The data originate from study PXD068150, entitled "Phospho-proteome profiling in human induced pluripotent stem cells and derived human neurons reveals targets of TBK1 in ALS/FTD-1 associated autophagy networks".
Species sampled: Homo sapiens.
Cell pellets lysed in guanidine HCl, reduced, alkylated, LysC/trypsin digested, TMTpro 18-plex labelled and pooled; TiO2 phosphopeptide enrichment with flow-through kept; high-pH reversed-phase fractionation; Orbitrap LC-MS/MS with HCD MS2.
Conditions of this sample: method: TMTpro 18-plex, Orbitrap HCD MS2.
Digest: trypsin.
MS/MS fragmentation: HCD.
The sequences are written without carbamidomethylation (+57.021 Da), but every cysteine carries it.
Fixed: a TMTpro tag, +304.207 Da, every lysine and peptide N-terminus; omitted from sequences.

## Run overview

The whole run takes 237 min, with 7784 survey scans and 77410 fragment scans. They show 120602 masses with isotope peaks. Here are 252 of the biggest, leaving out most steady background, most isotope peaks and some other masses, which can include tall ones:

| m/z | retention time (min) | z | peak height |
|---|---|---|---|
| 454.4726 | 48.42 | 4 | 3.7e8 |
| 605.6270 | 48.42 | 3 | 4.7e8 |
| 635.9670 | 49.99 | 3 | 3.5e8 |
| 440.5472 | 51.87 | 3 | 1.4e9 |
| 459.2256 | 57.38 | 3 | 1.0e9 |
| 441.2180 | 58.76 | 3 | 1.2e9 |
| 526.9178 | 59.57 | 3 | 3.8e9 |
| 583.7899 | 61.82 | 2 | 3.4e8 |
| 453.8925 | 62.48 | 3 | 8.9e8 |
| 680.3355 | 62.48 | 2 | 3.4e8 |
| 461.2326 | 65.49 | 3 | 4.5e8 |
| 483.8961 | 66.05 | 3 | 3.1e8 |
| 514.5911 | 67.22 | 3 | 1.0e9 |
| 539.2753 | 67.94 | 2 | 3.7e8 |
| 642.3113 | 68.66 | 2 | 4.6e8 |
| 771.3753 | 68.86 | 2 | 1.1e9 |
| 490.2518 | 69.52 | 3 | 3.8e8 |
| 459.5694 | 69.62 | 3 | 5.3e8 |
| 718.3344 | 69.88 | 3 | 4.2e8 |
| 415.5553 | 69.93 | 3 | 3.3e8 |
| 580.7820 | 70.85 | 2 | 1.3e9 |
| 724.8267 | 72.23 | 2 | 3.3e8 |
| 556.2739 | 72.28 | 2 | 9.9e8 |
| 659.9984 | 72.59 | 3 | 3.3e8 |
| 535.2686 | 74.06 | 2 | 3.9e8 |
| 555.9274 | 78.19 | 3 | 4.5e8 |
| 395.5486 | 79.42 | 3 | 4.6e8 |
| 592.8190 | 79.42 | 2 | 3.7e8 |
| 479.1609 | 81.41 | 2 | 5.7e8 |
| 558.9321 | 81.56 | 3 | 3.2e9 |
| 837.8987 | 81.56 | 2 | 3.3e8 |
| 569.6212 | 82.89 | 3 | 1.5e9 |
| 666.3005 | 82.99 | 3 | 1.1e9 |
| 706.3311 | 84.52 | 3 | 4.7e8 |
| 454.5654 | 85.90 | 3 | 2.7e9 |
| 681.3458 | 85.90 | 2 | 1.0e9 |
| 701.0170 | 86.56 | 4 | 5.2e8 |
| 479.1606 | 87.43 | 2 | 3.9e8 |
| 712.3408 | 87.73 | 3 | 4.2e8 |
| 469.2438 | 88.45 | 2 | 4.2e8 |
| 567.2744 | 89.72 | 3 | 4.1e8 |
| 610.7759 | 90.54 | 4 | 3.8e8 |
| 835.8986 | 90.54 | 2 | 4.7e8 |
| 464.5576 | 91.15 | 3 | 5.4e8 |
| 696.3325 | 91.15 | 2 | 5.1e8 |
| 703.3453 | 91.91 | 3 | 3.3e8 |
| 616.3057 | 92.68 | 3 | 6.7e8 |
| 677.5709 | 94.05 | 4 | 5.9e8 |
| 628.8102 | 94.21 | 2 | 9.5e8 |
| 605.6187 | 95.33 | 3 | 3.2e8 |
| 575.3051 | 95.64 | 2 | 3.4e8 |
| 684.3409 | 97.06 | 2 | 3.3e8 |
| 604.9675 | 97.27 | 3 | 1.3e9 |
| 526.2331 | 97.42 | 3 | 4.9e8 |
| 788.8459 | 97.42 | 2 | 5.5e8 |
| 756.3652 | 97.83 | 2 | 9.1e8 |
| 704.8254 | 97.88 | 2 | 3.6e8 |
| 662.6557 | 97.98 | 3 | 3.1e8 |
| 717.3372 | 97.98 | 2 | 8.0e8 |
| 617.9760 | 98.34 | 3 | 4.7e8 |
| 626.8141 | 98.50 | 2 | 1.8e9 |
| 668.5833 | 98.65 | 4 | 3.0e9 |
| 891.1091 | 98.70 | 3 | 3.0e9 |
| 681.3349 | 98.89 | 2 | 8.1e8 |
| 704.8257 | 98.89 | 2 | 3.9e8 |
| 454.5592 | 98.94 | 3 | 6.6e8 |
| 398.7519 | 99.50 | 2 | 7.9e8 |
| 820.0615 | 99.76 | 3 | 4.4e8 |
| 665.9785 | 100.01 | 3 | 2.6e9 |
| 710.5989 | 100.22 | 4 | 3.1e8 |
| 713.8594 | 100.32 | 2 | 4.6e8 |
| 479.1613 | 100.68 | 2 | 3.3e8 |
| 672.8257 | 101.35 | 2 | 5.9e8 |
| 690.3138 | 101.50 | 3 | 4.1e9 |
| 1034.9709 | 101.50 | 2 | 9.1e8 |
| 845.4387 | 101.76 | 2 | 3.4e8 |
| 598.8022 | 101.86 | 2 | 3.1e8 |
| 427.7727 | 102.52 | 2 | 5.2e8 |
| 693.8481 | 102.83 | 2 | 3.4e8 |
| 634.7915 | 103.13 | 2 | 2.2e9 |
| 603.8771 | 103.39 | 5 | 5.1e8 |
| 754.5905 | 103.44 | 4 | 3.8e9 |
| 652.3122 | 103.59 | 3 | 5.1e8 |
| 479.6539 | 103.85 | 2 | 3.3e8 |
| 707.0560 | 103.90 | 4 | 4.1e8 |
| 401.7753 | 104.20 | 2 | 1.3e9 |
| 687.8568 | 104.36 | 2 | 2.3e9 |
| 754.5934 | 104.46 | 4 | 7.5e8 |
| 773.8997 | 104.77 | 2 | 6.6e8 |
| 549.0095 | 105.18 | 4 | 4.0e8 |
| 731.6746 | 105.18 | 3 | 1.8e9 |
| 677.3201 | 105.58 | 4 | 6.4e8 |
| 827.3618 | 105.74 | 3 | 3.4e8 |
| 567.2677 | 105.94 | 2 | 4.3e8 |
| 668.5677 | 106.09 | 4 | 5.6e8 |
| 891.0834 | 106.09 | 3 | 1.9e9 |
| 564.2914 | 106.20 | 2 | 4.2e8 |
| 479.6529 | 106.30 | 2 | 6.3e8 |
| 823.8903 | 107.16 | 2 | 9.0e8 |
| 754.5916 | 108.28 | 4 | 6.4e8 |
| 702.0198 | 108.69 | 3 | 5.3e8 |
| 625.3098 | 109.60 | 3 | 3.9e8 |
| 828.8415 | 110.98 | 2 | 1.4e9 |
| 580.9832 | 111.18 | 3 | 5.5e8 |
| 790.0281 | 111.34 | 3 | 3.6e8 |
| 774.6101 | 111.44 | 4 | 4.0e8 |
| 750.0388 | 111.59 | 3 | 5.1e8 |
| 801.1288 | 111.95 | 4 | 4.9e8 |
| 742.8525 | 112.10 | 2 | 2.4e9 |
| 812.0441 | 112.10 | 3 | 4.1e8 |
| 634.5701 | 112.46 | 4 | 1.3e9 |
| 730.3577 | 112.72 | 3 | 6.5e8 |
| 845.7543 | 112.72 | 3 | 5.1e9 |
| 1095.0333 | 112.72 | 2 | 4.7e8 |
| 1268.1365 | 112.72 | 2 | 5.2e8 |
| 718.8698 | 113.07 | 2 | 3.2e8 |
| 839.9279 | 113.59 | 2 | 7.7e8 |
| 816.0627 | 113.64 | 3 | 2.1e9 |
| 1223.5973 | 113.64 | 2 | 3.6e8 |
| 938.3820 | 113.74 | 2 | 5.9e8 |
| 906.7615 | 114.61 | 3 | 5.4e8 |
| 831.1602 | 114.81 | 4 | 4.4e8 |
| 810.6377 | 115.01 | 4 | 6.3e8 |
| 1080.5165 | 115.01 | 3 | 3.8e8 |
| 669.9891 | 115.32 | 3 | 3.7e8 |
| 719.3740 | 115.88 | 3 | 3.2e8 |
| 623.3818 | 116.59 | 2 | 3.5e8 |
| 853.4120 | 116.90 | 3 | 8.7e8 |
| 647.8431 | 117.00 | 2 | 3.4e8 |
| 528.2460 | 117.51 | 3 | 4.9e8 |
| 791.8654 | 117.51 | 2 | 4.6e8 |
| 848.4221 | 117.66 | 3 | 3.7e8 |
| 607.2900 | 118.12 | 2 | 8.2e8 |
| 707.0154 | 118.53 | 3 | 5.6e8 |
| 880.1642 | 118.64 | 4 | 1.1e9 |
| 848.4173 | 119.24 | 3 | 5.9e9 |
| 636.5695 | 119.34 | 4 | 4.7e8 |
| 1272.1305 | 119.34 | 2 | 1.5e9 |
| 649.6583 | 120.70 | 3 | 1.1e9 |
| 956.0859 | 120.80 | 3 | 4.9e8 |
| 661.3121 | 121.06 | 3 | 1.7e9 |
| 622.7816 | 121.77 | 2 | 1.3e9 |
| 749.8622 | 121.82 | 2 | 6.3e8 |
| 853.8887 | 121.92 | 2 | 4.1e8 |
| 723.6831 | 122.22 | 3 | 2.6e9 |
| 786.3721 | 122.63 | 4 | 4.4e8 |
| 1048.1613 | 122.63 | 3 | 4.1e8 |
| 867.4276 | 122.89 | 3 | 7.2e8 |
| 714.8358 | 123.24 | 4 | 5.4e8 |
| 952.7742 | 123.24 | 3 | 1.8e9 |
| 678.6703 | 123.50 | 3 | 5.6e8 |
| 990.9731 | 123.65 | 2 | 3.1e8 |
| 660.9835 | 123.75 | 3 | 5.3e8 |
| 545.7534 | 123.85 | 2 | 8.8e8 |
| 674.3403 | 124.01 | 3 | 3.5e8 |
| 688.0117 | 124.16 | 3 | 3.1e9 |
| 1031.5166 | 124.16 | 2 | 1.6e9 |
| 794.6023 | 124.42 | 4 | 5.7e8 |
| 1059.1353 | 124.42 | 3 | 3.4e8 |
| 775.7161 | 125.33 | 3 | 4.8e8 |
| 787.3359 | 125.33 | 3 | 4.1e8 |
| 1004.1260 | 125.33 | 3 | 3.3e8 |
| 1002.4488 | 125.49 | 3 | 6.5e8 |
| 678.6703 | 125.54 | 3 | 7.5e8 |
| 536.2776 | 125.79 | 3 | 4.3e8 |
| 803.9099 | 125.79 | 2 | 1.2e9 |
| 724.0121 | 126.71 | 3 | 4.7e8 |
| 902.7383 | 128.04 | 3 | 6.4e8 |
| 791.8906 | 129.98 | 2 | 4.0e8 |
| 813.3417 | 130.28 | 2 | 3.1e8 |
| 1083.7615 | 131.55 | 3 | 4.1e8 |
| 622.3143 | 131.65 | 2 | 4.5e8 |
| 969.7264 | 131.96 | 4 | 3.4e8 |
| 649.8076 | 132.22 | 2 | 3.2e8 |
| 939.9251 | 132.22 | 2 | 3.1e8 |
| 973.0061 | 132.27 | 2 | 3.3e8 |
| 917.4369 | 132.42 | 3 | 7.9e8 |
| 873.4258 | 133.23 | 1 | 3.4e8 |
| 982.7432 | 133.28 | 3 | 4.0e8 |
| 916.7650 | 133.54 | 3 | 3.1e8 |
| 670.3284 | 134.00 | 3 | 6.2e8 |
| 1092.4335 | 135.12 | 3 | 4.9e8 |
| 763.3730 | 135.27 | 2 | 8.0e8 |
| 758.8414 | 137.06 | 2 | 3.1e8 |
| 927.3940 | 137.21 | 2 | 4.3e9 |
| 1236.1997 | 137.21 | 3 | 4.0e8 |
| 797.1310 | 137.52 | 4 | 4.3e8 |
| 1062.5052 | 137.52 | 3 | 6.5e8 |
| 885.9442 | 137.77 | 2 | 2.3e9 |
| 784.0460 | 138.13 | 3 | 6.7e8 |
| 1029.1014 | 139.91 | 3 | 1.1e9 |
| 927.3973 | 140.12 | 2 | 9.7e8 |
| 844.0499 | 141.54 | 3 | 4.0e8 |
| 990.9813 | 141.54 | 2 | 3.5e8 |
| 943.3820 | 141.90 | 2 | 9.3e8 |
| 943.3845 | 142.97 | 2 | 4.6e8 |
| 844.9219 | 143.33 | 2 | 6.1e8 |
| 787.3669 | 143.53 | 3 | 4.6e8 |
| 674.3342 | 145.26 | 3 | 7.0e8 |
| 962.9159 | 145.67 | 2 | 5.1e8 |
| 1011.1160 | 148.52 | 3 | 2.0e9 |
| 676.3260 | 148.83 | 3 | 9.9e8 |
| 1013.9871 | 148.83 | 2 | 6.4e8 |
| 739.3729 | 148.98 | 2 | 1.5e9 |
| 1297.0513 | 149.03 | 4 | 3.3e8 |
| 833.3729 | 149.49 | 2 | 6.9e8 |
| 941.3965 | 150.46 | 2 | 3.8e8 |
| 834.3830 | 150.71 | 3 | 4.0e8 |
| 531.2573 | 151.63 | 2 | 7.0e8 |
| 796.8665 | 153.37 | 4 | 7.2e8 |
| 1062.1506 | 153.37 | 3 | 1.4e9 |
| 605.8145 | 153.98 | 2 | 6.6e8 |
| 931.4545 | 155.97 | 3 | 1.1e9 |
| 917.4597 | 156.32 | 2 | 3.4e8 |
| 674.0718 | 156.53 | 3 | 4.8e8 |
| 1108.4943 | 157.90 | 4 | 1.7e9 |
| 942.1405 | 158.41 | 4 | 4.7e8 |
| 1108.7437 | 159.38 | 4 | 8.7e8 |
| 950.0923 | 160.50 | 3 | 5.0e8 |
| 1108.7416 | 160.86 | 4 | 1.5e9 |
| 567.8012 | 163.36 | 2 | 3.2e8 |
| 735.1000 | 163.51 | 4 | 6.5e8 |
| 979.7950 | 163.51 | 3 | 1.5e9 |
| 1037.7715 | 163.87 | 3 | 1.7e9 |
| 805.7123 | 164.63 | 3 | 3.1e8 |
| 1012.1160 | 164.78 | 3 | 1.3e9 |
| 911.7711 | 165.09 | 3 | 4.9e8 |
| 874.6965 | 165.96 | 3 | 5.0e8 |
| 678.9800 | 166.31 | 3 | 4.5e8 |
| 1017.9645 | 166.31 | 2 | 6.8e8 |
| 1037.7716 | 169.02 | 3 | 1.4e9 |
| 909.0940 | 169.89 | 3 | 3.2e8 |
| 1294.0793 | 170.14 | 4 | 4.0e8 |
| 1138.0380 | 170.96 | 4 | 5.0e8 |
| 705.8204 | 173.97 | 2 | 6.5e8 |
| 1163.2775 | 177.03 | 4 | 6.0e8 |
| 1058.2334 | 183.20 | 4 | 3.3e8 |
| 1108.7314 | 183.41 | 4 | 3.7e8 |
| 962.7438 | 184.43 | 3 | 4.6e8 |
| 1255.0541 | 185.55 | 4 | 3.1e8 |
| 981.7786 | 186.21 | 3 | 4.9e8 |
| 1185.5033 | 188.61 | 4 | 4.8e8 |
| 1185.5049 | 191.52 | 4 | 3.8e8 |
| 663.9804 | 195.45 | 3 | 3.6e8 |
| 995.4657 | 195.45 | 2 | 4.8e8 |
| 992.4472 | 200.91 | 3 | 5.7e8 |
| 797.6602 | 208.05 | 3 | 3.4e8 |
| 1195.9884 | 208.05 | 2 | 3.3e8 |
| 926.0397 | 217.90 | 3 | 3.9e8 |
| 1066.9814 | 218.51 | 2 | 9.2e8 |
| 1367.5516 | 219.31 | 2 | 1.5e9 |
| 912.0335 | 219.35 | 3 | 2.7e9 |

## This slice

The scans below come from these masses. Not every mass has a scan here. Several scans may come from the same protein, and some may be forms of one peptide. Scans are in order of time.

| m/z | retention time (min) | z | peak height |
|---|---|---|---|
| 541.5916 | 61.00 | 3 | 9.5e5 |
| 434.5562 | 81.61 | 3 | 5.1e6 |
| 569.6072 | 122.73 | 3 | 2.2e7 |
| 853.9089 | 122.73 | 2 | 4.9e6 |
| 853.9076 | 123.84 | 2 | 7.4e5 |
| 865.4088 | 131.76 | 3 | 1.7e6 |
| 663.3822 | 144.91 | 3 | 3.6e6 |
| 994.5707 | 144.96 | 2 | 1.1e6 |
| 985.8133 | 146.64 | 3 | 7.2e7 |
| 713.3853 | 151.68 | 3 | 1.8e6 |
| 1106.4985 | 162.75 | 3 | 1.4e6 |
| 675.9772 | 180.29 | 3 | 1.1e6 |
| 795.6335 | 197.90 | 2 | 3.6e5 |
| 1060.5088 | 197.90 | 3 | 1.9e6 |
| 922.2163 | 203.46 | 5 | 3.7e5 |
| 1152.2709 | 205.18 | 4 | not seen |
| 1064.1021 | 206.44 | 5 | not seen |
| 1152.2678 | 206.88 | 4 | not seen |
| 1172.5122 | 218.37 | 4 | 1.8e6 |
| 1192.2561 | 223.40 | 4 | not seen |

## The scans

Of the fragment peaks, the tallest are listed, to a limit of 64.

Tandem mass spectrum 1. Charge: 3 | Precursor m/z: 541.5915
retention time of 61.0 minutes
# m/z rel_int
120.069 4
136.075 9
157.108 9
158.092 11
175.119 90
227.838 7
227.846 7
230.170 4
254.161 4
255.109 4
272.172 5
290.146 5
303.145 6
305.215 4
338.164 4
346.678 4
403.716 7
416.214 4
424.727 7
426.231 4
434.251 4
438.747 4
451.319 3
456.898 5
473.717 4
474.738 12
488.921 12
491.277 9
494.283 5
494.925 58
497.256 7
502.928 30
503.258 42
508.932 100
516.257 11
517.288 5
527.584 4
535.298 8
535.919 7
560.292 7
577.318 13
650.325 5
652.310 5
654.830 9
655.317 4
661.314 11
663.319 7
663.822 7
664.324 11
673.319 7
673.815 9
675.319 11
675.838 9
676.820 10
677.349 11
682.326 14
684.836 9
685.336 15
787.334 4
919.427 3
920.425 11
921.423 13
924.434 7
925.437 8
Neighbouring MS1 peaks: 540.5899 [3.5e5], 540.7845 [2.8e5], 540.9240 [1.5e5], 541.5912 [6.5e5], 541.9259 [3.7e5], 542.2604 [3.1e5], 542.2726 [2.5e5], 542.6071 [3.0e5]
Candidates, best first: {"GEADRDT(+79.97)YRR": 0.99}
From: Small ribosomal subunit protein eS10 (RPS10, P46783)
Peak annotations:
175.119	y1 +R
494.283	y3 +YR
473.717	y6^2+ +RDT(+79.97)
491.277	b2 +GE
474.738	b6^2+
157.108	y1-H2O
158.092	y1-NH3
577.318	y4-H3PO4
346.678	y5-H3PO4^2+
424.727	y6-H3PO4^2+
516.257	b7-H3PO4^2+
675.838	b9-H3PO4^2+
508.932	parent-H3PO4^3+
535.919	parent-NH3^3+
136.075	imm. Y
305.215	tag ion

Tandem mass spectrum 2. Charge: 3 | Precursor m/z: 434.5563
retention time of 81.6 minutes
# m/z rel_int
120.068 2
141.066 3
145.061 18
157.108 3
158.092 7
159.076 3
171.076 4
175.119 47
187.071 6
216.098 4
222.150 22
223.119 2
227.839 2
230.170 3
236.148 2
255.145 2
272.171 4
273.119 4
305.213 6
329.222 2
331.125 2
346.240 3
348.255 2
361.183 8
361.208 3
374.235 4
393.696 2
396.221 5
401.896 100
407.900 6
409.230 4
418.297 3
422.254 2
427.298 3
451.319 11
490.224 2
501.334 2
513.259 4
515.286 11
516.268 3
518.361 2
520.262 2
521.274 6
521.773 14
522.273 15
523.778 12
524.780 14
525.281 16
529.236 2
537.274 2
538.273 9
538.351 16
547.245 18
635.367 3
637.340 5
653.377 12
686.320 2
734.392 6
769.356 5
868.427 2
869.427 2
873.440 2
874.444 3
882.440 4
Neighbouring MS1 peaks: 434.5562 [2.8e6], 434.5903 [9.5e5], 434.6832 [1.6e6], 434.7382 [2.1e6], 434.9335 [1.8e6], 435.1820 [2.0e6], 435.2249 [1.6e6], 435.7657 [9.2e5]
Candidates, best first: {"LT(+79.97)RGEADR": 0.99}
From: Small ribosomal subunit protein eS10 (RPS10, P46783)
Peak annotations:
175.119	y1 +R
361.183	y3 +AD
490.224	y4 +E
547.245	y5 +G
418.297	b1 +L
157.108	y1-H2O
158.092	y1-NH3
273.119	y2-NH3
529.236	y5-H2O
686.320	y6-NH3
393.696	y7-H3PO4^2+
501.334	b2-H3PO4
329.222	b3-H3PO4^2+
422.254	b5-H3PO4^2+
515.286	b7-H3PO4^2+
401.896	parent-H3PO4^3+
159.076	int. GE-CO
187.071	int. GE
305.213	tag ion

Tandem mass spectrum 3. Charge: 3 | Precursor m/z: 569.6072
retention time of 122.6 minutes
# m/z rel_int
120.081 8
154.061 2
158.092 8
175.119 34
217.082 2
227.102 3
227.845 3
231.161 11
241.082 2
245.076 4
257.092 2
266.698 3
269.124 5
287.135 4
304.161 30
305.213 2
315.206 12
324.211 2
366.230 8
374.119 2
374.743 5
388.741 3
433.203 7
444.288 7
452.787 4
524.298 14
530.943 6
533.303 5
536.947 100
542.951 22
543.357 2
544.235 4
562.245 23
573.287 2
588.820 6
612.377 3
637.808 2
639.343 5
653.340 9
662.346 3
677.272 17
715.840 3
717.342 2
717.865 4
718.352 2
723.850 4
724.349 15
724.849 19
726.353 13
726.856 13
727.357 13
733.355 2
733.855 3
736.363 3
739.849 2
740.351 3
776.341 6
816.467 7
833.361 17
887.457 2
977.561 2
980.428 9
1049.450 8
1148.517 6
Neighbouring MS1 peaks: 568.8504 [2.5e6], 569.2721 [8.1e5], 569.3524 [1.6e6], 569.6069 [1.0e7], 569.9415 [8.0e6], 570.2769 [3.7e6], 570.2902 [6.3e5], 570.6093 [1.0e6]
Candidates, best first: {"RVS(+79.97)FGVDEEER": 0.99}
From: MICOS complex subunit MIC25 (CHCHD6, Q9BRQ6)
Peak annotations:
175.119	y1 +R
304.161	y2 +E
433.203	y3 +E
562.245	y4 +E
677.272	y5 +D
776.341	y6 +V
833.361	y7 +G
980.428	y8 +F
231.161	b1^2+ +R
573.287	b7^2+
637.808	b8^2+ +E
158.092	y1-NH3
287.135	y2-NH3
544.235	y4-H2O
1049.450	y9-H3PO4
1148.517	y10-H3PO4
543.357	b2-NH3
315.206	b3-H3PO4^2+
388.741	b4-H3PO4^2+
524.298	b7-H3PO4^2+
588.820	b8-H3PO4^2+
653.340	b9-H3PO4^2+
717.865	b10-H3PO4^2+
536.947	parent-H3PO4^3+
217.082	int. DE-CO
245.076	int. DE
374.119	int. DEE
120.081	imm. F
305.213	tag ion

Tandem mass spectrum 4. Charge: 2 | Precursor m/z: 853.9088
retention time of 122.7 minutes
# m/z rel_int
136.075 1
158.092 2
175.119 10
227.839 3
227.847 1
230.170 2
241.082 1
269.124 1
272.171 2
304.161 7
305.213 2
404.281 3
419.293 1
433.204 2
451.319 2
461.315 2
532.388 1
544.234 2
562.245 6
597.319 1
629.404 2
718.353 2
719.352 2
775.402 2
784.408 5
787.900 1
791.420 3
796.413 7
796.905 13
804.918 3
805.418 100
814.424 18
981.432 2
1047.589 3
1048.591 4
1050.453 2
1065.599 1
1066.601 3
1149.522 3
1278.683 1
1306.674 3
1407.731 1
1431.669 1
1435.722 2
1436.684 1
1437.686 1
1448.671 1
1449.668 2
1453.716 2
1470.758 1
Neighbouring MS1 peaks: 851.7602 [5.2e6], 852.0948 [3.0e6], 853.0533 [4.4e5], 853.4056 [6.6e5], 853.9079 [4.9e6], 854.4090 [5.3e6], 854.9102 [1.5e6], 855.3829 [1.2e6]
The same neutral mass as scan 3, at another charge and at about the same time. Shared peaks include scan 3's y1, y2, y3 and y4.
Candidates, best first: {"RVS(+79.97)FGVDEEER": 0.99}
From: MICOS complex subunit MIC25 (CHCHD6, Q9BRQ6)
Peak annotations:
175.119	y1 +R
304.161	y2 +E
433.204	y3 +E
562.245	y4 +E
461.315	b1 +R
158.092	y1-NH3
544.234	y4-H2O
629.404	b3-H3PO4
1047.589	b7-H3PO4
532.388	a2
804.918	parent-H3PO4^2+
305.213	tag ion

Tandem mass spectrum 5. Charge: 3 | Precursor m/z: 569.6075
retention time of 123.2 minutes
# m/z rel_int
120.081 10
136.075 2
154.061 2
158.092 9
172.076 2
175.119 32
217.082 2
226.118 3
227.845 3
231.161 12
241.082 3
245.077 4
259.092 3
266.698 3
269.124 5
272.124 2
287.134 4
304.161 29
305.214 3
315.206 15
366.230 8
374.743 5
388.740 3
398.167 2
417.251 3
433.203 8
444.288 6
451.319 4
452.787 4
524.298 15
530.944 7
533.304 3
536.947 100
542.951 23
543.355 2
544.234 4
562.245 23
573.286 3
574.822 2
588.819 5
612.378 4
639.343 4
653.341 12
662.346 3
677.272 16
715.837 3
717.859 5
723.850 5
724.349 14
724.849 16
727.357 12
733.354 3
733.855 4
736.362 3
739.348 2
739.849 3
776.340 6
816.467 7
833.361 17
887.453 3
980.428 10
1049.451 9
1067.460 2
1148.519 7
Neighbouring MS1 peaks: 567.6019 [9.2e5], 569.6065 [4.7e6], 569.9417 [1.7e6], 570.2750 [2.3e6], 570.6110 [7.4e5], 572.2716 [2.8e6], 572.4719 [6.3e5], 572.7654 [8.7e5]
The same precursor as scan 3. Recurring here: that scan's y1, y2, y3, y4, y5, y6, y7 and y8.
Candidates, best first: {"RVS(+79.97)FGVDEEER": 0.99}
From: MICOS complex subunit MIC25 (CHCHD6, Q9BRQ6)
Peak annotations:
175.119	y1 +R
304.161	y2 +E
433.203	y3 +E
562.245	y4 +E
677.272	y5 +D
776.340	y6 +V
833.361	y7 +G
980.428	y8 +F
231.161	b1^2+ +R
573.286	b7^2+
158.092	y1-NH3
287.134	y2-NH3
544.234	y4-H2O
1049.451	y9-H3PO4
1148.519	y10-H3PO4
543.355	b2-NH3
315.206	b3-H3PO4^2+
388.740	b4-H3PO4^2+
417.251	b5-H3PO4^2+
524.298	b7-H3PO4^2+
588.819	b8-H3PO4^2+
653.341	b9-H3PO4^2+
717.859	b10-H3PO4^2+
536.947	parent-H3PO4^3+
217.082	int. DE-CO
241.082	int. EE-H2O
245.077	int. DE
259.092	int. EE
272.124	int. GVD
120.081	imm. F
305.214	tag ion

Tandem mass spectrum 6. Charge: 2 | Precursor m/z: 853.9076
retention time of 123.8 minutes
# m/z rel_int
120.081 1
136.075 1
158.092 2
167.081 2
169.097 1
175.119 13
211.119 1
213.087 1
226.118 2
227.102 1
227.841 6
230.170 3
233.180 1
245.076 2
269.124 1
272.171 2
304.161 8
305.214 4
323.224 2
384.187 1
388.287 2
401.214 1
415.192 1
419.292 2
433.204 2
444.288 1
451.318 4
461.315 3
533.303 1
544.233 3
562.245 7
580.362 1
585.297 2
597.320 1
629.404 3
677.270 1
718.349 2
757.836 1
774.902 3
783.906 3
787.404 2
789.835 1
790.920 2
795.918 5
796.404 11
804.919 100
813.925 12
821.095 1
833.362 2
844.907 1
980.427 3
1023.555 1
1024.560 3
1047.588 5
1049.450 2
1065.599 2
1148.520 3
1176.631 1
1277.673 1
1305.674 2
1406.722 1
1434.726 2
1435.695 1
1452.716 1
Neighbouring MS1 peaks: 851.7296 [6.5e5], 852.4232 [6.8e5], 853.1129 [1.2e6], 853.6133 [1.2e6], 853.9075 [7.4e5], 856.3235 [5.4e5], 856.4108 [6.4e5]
The same neutral mass as scan 5, at another charge. The peaks in common include that scan's y1, y2, y3, y4, y5, y7 and y8.
Candidates, best first: {"RVS(+79.97)FGVDEEER": 0.99}
From: MICOS complex subunit MIC25 (CHCHD6, Q9BRQ6)
Peak annotations:
175.119	y1 +R
304.161	y2 +E
433.204	y3 +E
562.245	y4 +E
677.270	y5 +D
833.362	y7 +GV
980.427	y8 +F
461.315	b1 +R
158.092	y1-NH3
415.192	y3-H2O
544.233	y4-H2O
1049.450	y9-H3PO4
1148.520	y10-H3PO4
629.404	b3-H3PO4
1047.588	b7-H3PO4
1176.631	b8-H3PO4
1305.674	b9-H3PO4
1434.726	b10-H3PO4
804.919	parent-H3PO4^2+
844.907	parent-H2O^2+
245.076	int. DE
120.081	imm. F
305.214	tag ion

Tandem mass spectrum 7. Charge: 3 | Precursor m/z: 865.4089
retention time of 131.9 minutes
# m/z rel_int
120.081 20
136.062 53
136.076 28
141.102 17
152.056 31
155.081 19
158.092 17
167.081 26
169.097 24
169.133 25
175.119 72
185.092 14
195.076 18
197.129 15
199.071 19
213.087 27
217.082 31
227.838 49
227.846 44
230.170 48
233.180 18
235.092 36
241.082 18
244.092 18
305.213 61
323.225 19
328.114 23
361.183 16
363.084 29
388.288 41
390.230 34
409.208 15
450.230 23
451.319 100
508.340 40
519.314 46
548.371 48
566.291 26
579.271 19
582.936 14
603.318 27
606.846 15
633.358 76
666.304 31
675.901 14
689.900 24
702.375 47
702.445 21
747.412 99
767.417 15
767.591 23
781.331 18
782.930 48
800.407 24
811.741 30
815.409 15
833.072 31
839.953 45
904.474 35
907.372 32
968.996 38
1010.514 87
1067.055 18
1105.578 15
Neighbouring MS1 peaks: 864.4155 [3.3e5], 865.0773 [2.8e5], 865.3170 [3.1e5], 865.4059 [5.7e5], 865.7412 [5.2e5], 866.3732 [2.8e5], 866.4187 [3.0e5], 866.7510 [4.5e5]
Candidates, best first: {"NKADNNIDANEET(+79.97)LETD": 0.99}
From: Activating transcription factor 7-interacting protein 1 (ATF7IP, Q6VMQ6)
Peak annotations:
235.092	y2 +TD
519.314	b4^2+
633.358	b6^2+ +NN
689.900	b7^2+ +I
747.412	b8^2+ +D
782.930	b9^2+ +A
839.953	b10^2+ +N
904.474	b11^2+ +E
968.996	b12^2+ +E
217.082	y2-H2O
1010.514	b13-H3PO4^2+
1067.055	b14-H3PO4^2+
305.213	tag ion

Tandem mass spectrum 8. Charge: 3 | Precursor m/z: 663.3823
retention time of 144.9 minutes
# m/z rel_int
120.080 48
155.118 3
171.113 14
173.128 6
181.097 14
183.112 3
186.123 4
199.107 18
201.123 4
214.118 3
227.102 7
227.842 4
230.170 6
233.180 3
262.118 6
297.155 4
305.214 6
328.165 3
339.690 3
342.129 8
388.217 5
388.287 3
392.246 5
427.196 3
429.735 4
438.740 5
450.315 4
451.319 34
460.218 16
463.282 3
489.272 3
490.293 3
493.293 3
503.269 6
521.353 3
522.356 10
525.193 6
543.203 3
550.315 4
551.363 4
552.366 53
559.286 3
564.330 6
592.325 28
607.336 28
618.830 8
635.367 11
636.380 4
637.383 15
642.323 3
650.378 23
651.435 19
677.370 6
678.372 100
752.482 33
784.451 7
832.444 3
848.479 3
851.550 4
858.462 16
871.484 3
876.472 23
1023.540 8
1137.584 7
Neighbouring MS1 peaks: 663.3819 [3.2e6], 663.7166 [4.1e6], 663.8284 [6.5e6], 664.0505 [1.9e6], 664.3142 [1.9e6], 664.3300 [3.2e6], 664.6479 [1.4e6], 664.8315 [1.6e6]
Candidates, best first: {"STGGAPTFNVTVTK": 0.99}
From: Profilin-1 (PFN1, P07737)
Peak annotations:
451.319	y1 +K
552.366	y2 +T
651.435	y3 +V
752.482	y4 +T
851.550	y5 +V
392.246	b1 +S
493.293	b2 +T
550.315	b3 +G
607.336	b4 +G
678.372	b5 +A
876.472	b7 +PT
1023.540	b8 +F
1137.584	b9 +N
858.462	b7-H2O
650.378	a5
848.479	a7
171.113	int. PT-CO
173.128	int. VT-CO
181.097	int. PT-H2O
183.112	int. VT-H2O
186.123	int. NV-CO
199.107	int. PT
201.123	int. VT
214.118	int. NV
262.118	int. FN
460.218	int. PTFN
559.286	int. PTFNV
120.080	imm. F
305.214	tag ion

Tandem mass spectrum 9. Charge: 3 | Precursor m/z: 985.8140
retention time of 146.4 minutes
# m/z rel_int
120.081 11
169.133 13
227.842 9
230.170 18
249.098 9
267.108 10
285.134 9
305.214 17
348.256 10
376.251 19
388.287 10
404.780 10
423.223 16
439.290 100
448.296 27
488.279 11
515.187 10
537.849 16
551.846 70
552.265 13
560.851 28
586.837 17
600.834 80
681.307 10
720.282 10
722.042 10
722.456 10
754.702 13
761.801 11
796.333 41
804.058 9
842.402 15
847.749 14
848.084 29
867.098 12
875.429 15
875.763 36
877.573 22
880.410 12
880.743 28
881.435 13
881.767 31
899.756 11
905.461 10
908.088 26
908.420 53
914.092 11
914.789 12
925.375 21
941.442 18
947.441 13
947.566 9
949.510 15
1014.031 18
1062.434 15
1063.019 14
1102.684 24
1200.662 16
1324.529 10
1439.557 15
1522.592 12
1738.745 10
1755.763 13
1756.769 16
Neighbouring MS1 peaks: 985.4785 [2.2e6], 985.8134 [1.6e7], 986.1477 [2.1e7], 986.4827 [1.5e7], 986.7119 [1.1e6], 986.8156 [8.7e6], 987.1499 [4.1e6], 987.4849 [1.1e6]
Candidates, best first: no peptide assigned

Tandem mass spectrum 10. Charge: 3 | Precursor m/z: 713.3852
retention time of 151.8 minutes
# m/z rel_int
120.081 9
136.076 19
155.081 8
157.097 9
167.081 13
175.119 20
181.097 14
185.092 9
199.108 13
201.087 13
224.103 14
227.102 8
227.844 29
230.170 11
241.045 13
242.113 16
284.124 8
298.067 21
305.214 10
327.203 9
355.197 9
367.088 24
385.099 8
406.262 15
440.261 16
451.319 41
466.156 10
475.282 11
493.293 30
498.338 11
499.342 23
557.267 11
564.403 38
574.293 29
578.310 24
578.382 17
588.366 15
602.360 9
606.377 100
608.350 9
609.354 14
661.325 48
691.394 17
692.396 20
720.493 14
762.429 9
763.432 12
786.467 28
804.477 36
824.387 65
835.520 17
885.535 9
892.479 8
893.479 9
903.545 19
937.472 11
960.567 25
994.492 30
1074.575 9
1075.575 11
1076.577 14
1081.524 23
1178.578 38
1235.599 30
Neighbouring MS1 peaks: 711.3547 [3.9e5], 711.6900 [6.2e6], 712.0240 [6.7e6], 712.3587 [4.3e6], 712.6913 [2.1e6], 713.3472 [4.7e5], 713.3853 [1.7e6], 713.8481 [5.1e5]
Candidates, best first: {"TSLPTVGPSGLYSPSTNR": 0.99}
From: Activating transcription factor 7-interacting protein 1 (ATF7IP, Q6VMQ6)
Peak annotations:
175.119	y1 +R
574.293	y5
661.325	y6 +S
824.387	y7 +Y
937.472	y8 +L
994.492	y9 +G
1081.524	y10 +S
1178.578	y11 +P
1235.599	y12 +G
406.262	b1 +T
493.293	b2 +S
606.377	b3 +L
804.477	b5 +PT
903.545	b6 +V
960.567	b7 +G
557.267	y5-NH3
475.282	b2-H2O
588.366	b3-H2O
786.467	b5-H2O
885.535	b6-H2O
578.382	a3
155.081	int. GP
157.097	int. VG
167.081	int. PS-H2O
181.097	int. PT-H2O
185.092	int. PS
199.108	int. PT
224.103	int. GPS-H2O
242.113	int. GPS
355.197	int. PTVG
136.076	imm. Y
305.214	tag ion

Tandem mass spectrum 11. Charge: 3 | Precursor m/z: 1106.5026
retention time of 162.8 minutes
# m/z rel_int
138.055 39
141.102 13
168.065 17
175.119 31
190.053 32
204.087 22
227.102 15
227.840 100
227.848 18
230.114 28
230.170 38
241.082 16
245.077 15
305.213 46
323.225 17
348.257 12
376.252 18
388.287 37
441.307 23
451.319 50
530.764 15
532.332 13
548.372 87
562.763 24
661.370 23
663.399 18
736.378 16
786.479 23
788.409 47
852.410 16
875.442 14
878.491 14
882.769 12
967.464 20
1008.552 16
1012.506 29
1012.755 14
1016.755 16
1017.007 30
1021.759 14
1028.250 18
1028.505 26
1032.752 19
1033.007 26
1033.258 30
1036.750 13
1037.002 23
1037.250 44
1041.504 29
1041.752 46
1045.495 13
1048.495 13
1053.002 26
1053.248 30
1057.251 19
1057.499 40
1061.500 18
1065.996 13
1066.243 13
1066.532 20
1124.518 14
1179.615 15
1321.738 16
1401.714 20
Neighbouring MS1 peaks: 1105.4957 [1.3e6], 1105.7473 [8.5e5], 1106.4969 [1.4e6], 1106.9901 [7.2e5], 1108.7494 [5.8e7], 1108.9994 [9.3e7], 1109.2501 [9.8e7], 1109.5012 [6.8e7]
Candidates, best first: {"ATGSDSSGVIDLTM(+15.99)DDEES(+79.97)GASQDPK via the M+1 peak": 0.70, "ATGSDSSGVIDLT(+79.97)M(+15.99)DDEESGASQDPK via the M+1 peak": 0.20}
Localization is not certain.
From: Activating transcription factor 7-interacting protein 1 (ATF7IP, Q6VMQ6)
Peak annotations (best match):
451.319	y1 +K
548.372	y2 +P
663.399	y3 +D
878.491	y5 +SQ
376.252	b1 +A
736.378	b5
967.464	b8 +SSG
1066.532	b9 +V
1179.615	b10 +I
348.257	a1
305.213	tag ion

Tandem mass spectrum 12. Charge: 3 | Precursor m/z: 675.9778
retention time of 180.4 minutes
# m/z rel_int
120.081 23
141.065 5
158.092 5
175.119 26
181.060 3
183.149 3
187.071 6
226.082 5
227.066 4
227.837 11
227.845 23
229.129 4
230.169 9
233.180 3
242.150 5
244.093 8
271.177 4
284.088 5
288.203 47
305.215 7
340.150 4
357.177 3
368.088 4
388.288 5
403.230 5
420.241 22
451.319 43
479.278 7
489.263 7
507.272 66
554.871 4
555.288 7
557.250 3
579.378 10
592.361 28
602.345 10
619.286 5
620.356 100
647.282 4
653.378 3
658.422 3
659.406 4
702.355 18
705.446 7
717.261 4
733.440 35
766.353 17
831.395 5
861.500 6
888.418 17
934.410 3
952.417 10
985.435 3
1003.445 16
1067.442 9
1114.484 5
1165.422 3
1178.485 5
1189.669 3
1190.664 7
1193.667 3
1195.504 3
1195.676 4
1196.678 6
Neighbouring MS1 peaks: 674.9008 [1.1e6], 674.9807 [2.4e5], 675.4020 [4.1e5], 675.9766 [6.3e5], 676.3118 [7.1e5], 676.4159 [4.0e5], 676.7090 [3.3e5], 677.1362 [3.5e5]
Candidates, best first: {"DSLLQDGEFS(+79.97)M(+15.99)DLR": 0.99}
From: Profilin-1 (PFN1, P07737)
Peak annotations:
175.119	y1 +R
288.203	y2 +L
403.230	y3 +D
717.261	y5 +S(+79.97)M(+15.99)
1165.422	y9
420.241	b1 +D
507.272	b2 +S
620.356	b3 +L
733.440	b4 +L
861.500	b5 +Q
158.092	y1-NH3
271.177	y2-NH3
619.286	y5-H3PO4
766.353	y6-H3PO4
952.417	y8-H3PO4
1067.442	y9-H3PO4
1195.504	y10-H3PO4
489.263	b2-H2O
602.345	b3-H2O
479.278	a2
592.361	a3
705.446	a4
187.071	int. GE
242.150	int. LQ
244.093	int. QD
357.177	int. LQD
120.081	imm. F
305.215	tag ion

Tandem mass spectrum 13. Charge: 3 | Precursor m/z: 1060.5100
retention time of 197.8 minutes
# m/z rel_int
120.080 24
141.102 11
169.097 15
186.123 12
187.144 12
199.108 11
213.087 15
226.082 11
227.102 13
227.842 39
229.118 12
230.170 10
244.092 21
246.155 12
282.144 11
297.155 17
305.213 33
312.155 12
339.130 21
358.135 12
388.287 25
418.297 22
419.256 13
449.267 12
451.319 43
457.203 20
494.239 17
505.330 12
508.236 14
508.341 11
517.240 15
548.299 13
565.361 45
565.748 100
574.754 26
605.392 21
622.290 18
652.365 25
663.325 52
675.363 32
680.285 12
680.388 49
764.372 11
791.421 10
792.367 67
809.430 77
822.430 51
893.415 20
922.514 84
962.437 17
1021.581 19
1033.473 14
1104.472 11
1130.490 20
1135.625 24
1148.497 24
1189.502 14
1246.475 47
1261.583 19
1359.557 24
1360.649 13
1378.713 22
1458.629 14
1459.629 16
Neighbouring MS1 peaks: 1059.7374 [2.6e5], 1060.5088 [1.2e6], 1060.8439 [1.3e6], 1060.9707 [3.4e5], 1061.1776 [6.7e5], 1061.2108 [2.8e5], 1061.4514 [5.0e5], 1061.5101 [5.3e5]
Candidates, best first: {"NEDETS(+79.97)ADLVETINENVIEDNK": 0.98}
From: Activating transcription factor 7-interacting protein 1 (ATF7IP, Q6VMQ6)
Peak annotations:
451.319	y1 +K
565.361	y2 +N
680.388	y3 +D
809.430	y4 +E
922.514	y5 +I
1021.581	y6 +V
1135.625	y7 +N
1378.713	y9 +NE
419.256	b1 +N
548.299	b2 +E
663.325	b3 +D
792.367	b4 +E
893.415	b5 +T
1246.475	b8 +S(+79.97)AD
1359.557	b9 +L
1458.629	b10 +V
791.421	y4-H2O
962.437	b6-H3PO4
1033.473	b7-H3PO4
1148.497	b8-H3PO4
1261.583	b9-H3PO4
1360.649	b10-H3PO4
764.372	a4
226.082	int. NE-H2O
229.118	int. DL
244.092	int. NE
358.135	int. NEN
457.203	int. NENV
305.213	tag ion
1459.629	b10 iso1

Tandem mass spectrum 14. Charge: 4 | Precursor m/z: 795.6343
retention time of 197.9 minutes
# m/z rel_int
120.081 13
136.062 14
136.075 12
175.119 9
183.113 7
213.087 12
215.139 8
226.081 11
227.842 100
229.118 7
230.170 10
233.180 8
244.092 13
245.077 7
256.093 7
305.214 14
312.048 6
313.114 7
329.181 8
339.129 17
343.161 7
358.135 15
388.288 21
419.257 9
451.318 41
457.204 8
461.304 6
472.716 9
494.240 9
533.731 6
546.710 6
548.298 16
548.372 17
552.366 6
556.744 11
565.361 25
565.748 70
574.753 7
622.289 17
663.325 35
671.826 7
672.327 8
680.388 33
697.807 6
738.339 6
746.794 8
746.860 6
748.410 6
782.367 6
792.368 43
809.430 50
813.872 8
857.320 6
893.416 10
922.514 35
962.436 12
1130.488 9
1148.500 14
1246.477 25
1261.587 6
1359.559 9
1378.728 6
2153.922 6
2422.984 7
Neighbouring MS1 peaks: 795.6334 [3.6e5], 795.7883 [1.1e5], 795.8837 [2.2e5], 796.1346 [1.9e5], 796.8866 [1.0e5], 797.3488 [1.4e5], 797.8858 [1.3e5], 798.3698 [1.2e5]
The same neutral mass as scan 13, in a different charge state and at about the same time. The peaks in common include that scan's b5, b8, b9, y1, y2, y3, y4 and y5.
Candidates, best first: {"NEDETS(+79.97)ADLVETINENVIEDNK": 0.98}
From: Activating transcription factor 7-interacting protein 1 (ATF7IP, Q6VMQ6)
Peak annotations:
451.318	y1 +K
565.361	y2 +N
680.388	y3 +D
809.430	y4 +E
922.514	y5 +I
419.257	b1 +N
548.298	b2 +E
663.325	b3 +D
792.368	b4 +E
893.416	b5 +T
1246.477	b8 +S(+79.97)AD
1359.559	b9 +L
962.436	b6-H3PO4
1148.500	b8-H3PO4
1261.587	b9-H3PO4
329.181	int. TIN
343.161	int. ENV
358.135	int. NEN
457.204	int. NENV
305.214	tag ion

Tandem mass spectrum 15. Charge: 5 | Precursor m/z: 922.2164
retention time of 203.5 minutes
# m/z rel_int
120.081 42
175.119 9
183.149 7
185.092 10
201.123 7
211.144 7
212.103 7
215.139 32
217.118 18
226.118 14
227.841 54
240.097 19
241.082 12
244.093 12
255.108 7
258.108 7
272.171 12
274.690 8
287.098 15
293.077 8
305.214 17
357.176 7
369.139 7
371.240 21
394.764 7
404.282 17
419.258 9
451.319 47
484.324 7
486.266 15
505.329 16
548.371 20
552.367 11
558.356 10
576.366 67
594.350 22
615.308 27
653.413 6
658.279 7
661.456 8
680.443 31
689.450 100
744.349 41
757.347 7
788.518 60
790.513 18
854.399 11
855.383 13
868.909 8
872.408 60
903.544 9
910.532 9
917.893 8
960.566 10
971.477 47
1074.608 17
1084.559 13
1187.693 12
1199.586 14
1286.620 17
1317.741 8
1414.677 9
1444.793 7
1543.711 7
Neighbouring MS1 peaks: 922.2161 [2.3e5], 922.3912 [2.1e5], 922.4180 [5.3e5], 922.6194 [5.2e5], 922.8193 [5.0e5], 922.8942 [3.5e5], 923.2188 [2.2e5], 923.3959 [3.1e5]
Candidates, best first: {"VTALVN(+0.98)GNIEQM(+15.99)GNGFQDLQDDS(+79.97)SEEQSDIVQEEDRPV": 0.90}
From: V-set and immunoglobulin domain-containing protein 10 (VSIG10, Q8N0Z9)
Peak annotations:
215.139	y2 +PV
371.240	y3 +R
486.266	y4 +D
615.308	y5 +E
744.349	y6 +E
872.408	y7 +Q
971.477	y8 +V
1084.559	y9 +I
1199.586	y10 +D
1286.620	y11 +S
1414.677	y12 +Q
1543.711	y13 +E
404.282	b1 +V
505.329	b2 +T
576.366	b3 +A
689.450	b4 +L
788.518	b5 +V
903.544	b6 +N(+0.98)
960.566	b7 +G
1074.608	b8 +N
1187.693	b9 +I
1444.793	b11 +EQ
854.399	y7-H2O
855.383	y7-NH3
558.356	b3-H2O
548.371	a3
661.456	a4
240.097	int. EQ-H2O
244.093	int. QD
258.108	int. EQ
287.098	int. N(+0.98)GN
357.176	int. NIE
120.081	imm. F
305.214	tag ion

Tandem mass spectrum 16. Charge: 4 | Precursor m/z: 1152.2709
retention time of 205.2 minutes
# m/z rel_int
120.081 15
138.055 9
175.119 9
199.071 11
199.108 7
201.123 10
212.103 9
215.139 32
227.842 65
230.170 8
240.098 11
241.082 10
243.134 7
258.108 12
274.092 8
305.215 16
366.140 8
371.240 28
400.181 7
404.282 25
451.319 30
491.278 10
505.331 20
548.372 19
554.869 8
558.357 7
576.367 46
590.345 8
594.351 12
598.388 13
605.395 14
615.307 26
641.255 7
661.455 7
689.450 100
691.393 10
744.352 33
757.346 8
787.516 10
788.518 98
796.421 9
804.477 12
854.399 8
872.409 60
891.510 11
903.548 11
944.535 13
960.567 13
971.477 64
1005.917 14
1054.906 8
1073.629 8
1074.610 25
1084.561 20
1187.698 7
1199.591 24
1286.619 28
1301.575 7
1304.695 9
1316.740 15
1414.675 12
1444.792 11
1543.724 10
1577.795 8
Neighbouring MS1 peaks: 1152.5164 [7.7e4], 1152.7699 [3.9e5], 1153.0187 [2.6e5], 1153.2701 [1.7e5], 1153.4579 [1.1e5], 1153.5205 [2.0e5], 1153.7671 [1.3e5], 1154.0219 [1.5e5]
Candidates, best first: {"VTALVNGNIEQM(+15.99)GNGFQDLQDDS(+79.97)SEEQSDIVQEEDRPV": 0.45, "VTALVNGNIEQM(+15.99)GNGFQDLQDDSS(+79.97)EEQSDIVQEEDRPV": 0.45}
Localization is not certain.
From: V-set and immunoglobulin domain-containing protein 10 (VSIG10, Q8N0Z9)
Peak annotations (best match):
215.139	y2 +PV
371.240	y3 +R
615.307	y5 +ED
744.352	y6 +E
872.409	y7 +Q
971.477	y8 +V
1084.561	y9 +I
1199.591	y10 +D
1286.619	y11 +S
1414.675	y12 +Q
1543.724	y13 +E
404.282	b1 +V
505.331	b2 +T
576.367	b3 +A
689.450	b4 +L
788.518	b5 +V
1073.629	b8 +NGN
854.399	y7-H2O
558.357	b3-H2O
548.372	a3
661.455	a4
240.098	int. EQ-H2O
243.134	int. IE
258.108	int. EQ
120.081	imm. F
305.215	tag ion

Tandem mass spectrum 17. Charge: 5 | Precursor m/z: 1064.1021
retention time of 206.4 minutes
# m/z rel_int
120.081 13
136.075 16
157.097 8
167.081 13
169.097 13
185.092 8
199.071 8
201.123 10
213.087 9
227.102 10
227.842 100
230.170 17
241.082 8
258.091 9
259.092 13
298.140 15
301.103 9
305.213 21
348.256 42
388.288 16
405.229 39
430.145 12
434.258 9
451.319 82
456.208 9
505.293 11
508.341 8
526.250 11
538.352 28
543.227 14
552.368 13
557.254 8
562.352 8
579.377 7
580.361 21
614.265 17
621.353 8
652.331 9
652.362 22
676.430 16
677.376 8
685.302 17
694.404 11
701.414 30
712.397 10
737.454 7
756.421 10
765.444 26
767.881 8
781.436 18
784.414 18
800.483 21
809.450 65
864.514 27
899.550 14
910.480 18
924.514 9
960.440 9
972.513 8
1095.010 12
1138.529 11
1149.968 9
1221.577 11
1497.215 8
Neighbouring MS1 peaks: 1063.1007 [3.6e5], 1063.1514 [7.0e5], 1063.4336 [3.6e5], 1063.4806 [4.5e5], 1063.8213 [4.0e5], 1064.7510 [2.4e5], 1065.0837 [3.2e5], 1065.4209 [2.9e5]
Candidates, best first: {"EAFLVLS(+79.97)DEEDISGEKDESEVISQNETCS(+79.97)PAEVESNEK via the M+1 peak": 0.45, "EAFLVLS(+79.97)DEEDISGEKDES(+79.97)EVISQNETCSPAEVESNEK via the M+1 peak": 0.10, "EAFLVLS(+79.97)DEEDISGEKDESEVIS(+79.97)QNETCSPAEVESNEK via the M+1 peak": 0.10, "EAFLVLS(+79.97)DEEDIS(+79.97)GEKDESEVISQNETCSPAEVESNEK via the M+1 peak": 0.10}
Localization is not certain.
From: Activating transcription factor 7-interacting protein 1 (ATF7IP, Q6VMQ6), if the peptide is right
Peak annotations (best match):
451.319	y1 +K
580.361	y2 +E
694.404	y3 +N
781.436	y4 +S
910.480	y5 +E
434.258	b1 +E
505.293	b2 +A
652.362	b3 +F
765.444	b4 +L
864.514	b5 +V
562.352	y2-H2O
677.376	y3-NH3
1497.215	b21-NH3^2+
737.454	a4
298.140	int. PAE
526.250	int. PAEVE
120.081	imm. F
305.213	tag ion

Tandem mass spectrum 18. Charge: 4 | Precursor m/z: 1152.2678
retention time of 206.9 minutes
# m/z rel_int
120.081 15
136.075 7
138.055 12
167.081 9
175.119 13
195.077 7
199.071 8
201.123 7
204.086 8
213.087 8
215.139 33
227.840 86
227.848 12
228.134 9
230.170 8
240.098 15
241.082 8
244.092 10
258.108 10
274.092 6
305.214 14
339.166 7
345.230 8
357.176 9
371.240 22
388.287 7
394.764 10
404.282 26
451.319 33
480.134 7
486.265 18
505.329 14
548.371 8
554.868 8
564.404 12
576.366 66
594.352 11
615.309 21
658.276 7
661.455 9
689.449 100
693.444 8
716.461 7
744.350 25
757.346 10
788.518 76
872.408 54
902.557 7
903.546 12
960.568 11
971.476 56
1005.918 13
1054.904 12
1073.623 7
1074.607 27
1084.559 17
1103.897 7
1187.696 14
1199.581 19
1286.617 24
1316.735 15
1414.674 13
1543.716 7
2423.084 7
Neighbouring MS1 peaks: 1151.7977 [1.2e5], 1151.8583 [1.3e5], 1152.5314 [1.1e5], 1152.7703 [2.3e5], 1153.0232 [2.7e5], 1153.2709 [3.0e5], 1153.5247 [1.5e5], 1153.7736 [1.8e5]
Candidates, best first: {"VTALVNGNIEQM(+15.99)GNGFQDLQDDS(+79.97)SEEQSDIVQEEDRPV": 0.45, "VTALVNGNIEQM(+15.99)GNGFQDLQDDSS(+79.97)EEQSDIVQEEDRPV": 0.45}
Localization is not certain.
From: V-set and immunoglobulin domain-containing protein 10 (VSIG10, Q8N0Z9)
Peak annotations (best match):
215.139	y2 +PV
371.240	y3 +R
486.265	y4 +D
615.309	y5 +E
744.350	y6 +E
872.408	y7 +Q
971.476	y8 +V
1084.559	y9 +I
1199.581	y10 +D
1286.617	y11 +S
1414.674	y12 +Q
1543.716	y13 +E
404.282	b1 +V
505.329	b2 +T
576.366	b3 +A
689.449	b4 +L
788.518	b5 +V
902.557	b6 +N
1073.623	b8 +GN
548.371	a3
661.455	a4
228.134	int. NI
240.098	int. EQ-H2O
244.092	int. QD
258.108	int. EQ
339.166	int. NIE-H2O
357.176	int. NIE
120.081	imm. F
305.214	tag ion

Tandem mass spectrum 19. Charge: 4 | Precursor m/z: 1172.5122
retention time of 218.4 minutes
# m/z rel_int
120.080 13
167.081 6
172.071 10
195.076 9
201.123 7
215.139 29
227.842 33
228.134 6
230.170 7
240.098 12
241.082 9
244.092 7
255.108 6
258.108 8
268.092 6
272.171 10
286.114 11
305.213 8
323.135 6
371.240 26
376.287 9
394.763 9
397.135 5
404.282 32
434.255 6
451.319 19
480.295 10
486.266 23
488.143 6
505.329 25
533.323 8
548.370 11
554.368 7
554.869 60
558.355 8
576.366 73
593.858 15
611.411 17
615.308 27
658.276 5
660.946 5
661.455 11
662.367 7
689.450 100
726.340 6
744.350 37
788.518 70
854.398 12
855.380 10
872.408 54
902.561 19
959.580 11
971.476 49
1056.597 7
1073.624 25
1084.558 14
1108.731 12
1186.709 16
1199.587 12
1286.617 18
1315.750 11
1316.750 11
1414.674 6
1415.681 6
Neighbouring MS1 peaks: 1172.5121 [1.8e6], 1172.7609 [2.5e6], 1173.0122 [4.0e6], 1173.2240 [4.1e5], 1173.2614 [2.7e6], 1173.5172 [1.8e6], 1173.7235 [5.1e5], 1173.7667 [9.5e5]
Compared with scan 15, this peptide measures about 79.97 Da heavier. Recurring here: scan 15's y5, y6, y7, y8, y9, y10, y11 and y12.
Candidates, best first: {"VTALVNGNIEQM(+15.99)GN(+0.98)GFQDLQDDS(+79.97)S(+79.97)EEQSDIVQEEDRPV": 0.70, "VTALVNGNIEQM(+15.99)GNGFQDLQDDS(+79.97)S(+79.97)EEQSDIVQEEDRPV via the M+1 peak": 0.10}
The extra dalton could be deamidation or an isotope peak.
From: V-set and immunoglobulin domain-containing protein 10 (VSIG10, Q8N0Z9), if the peptide is right
Peak annotations (best match):
215.139	y2 +PV
371.240	y3 +R
486.266	y4 +D
615.308	y5 +E
744.350	y6 +E
872.408	y7 +Q
971.476	y8 +V
1084.558	y9 +I
1199.587	y10 +D
1286.617	y11 +S
1414.674	y12 +Q
404.282	b1 +V
505.329	b2 +T
576.366	b3 +A
689.450	b4 +L
788.518	b5 +V
902.561	b6 +N
959.580	b7 +G
1073.624	b8 +N
1186.709	b9 +I
1315.750	b10 +E
726.340	y6-H2O
854.398	y7-H2O
855.380	y7-NH3
558.355	b3-H2O
1056.597	b8-NH3
376.287	a1
548.370	a3
661.455	a4
172.071	int. NG
228.134	int. NI
240.098	int. EQ-H2O
244.092	int. QD
258.108	int. EQ
286.114	int. NGN
120.080	imm. F
305.213	tag ion
1316.750	b10 iso1
1415.681	y12 iso1

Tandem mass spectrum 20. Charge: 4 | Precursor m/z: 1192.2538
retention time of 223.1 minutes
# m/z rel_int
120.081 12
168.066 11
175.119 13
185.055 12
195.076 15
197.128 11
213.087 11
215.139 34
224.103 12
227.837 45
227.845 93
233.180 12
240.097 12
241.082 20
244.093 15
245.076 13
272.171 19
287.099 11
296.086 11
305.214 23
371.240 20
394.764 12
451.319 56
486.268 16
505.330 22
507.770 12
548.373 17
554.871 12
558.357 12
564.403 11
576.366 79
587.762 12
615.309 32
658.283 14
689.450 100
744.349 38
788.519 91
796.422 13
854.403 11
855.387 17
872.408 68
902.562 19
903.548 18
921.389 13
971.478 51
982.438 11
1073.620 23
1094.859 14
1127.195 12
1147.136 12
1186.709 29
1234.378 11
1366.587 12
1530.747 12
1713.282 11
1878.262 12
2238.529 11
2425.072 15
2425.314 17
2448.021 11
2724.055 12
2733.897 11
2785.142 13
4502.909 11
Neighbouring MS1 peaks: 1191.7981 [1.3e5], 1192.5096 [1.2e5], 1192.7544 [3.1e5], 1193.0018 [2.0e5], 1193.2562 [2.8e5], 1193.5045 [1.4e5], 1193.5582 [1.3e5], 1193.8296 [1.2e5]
Against scan 15, the neutral mass is about 158.94 Da heavier. Recurring here: scan 15's b5, y2, y3, y4, y5, y6, y7 and y8.
Candidates, best first: {"VTALVNGNIEQM(+15.99)GNGFQDLQDDS(+79.97)S(+79.97)EEQS(+79.97)DIVQEEDRPV": 0.65}
From: V-set and immunoglobulin domain-containing protein 10 (VSIG10, Q8N0Z9), if the peptide is right
Peak annotations:
215.139	y2 +PV
371.240	y3 +R
486.268	y4 +D
615.309	y5 +E
744.349	y6 +E
872.408	y7 +Q
971.478	y8 +V
1366.587	y11 +S(+79.97)DI
505.330	b2 +VT
576.366	b3 +A
689.450	b4 +L
788.519	b5 +V
902.562	b6 +N
1073.620	b8 +GN
1186.709	b9 +I
197.128	y2-H2O
854.403	y7-H2O
855.387	y7-NH3
558.357	b3-H2O
548.373	a3
244.093	int. QD
245.076	int. ED
120.081	imm. F
305.214	tag ion

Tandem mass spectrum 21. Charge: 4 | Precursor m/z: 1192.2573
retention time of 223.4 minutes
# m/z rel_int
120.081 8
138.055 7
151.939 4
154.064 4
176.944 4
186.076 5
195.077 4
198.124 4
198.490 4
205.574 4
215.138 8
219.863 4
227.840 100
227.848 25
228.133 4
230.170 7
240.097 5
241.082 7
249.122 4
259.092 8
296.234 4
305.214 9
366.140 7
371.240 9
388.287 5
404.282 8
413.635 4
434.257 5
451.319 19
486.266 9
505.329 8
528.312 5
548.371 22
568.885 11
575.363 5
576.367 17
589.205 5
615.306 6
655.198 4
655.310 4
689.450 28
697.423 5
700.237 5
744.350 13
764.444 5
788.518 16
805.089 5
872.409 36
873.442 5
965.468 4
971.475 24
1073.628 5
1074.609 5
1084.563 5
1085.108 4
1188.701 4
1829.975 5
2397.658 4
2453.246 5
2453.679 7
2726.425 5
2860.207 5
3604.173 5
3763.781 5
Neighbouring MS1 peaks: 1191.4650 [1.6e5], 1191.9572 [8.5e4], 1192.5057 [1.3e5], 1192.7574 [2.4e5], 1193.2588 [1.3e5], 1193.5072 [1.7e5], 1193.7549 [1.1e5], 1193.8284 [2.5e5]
Relative to scan 15, this peptide measures about 158.95 Da heavier. Recurring here: that scan's y2, y3, y4, y5, y6, y7, y8 and y9.
Candidates, best first: {"VTALVNGNIEQM(+15.99)GNGFQDLQDDS(+79.97)S(+79.97)EEQS(+79.97)DIVQEEDRPV": 0.65}
From: V-set and immunoglobulin domain-containing protein 10 (VSIG10, Q8N0Z9), if the peptide is right
Peak annotations:
215.138	y2 +PV
371.240	y3 +R
486.266	y4 +D
615.306	y5 +E
744.350	y6 +E
872.409	y7 +Q
971.475	y8 +V
1084.563	y9 +I
404.282	b1 +V
505.329	b2 +T
576.367	b3 +A
689.450	b4 +L
788.518	b5 +V
1073.628	b8 +NGN
548.371	a3
120.081	imm. F
305.214	tag ion

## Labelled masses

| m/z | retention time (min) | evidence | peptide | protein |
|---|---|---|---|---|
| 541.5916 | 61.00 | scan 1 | GEADRDT(+79.97)YRR | RPS10 |
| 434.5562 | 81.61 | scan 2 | LT(+79.97)RGEADR | RPS10 |
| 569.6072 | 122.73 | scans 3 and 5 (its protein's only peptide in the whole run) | RVS(+79.97)FGVDEEER | CHCHD6 (rests on one peptide) |
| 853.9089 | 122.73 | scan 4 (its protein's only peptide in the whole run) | RVS(+79.97)FGVDEEER | CHCHD6 (rests on one peptide) |
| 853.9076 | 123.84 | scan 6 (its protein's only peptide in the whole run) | RVS(+79.97)FGVDEEER | CHCHD6 (rests on one peptide) |
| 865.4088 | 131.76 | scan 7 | NKADNNIDANEET(+79.97)LETD | ATF7IP |
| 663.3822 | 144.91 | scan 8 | STGGAPTFNVTVTK | PFN1 |
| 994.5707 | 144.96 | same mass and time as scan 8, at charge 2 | STGGAPTFNVTVTK | PFN1 |
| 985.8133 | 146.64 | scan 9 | unassigned | - |
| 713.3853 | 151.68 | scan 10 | TSLPTVGPSGLYSPSTNR | ATF7IP |
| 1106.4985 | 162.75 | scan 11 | ATGSDSSGVIDLTM(+15.99)DDEES(+79.97)GASQDPK via the M+1 peak (site uncertain) | ATF7IP |
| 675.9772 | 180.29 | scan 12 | DSLLQDGEFS(+79.97)M(+15.99)DLR | PFN1 |
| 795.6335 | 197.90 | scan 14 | NEDETS(+79.97)ADLVETINENVIEDNK | ATF7IP |
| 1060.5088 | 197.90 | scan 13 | NEDETS(+79.97)ADLVETINENVIEDNK | ATF7IP |
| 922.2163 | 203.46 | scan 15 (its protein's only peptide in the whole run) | VTALVN(+0.98)GNIEQM(+15.99)GNGFQDLQDDS(+79.97)SEEQSDIVQEEDRPV | VSIG10 (rests on one peptide) |
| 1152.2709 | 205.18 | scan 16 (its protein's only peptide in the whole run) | VTALVNGNIEQM(+15.99)GNGFQDLQDDS(+79.97)SEEQSDIVQEEDRPV (site uncertain) | VSIG10 (rests on one peptide) |
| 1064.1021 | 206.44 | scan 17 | EAFLVLS(+79.97)DEEDISGEKDESEVISQNETCS(+79.97)PAEVESNEK via the M+1 peak (only a guess) | ATF7IP, if the peptide is right |
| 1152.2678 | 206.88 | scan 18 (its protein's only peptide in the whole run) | VTALVNGNIEQM(+15.99)GNGFQDLQDDS(+79.97)SEEQSDIVQEEDRPV (site uncertain) | VSIG10 (rests on one peptide) |
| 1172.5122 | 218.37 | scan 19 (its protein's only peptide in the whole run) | VTALVNGNIEQM(+15.99)GN(+0.98)GFQDLQDDS(+79.97)S(+79.97)EEQSDIVQEEDRPV (uncertain) | VSIG10, if the peptide is right (rests on one peptide) |
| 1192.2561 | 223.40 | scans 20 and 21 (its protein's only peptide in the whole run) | VTALVNGNIEQM(+15.99)GNGFQDLQDDS(+79.97)S(+79.97)EEQS(+79.97)DIVQEEDRPV (uncertain) | VSIG10, if the peptide is right (rests on one peptide) |

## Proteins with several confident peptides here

- Scans 1 and 2: 2 peptides of Small ribosomal subunit protein eS10 (RPS10, P46783). These scans cover residues 117-129 of its 165 residues.
- Scans 7, 10, 11, 13 and 14: 4 peptides of Activating transcription factor 7-interacting protein 1 (ATF7IP, Q6VMQ6). These scans cover residues 339-355, 398-419, 887-904 and 958-983 of its 1270 residues. Scan 17 may belong here too.
- Scans 8 and 12: 2 peptides of Profilin-1 (PFN1, P07737). These scans cover residues 76-89 and 92-105 of its 140 residues.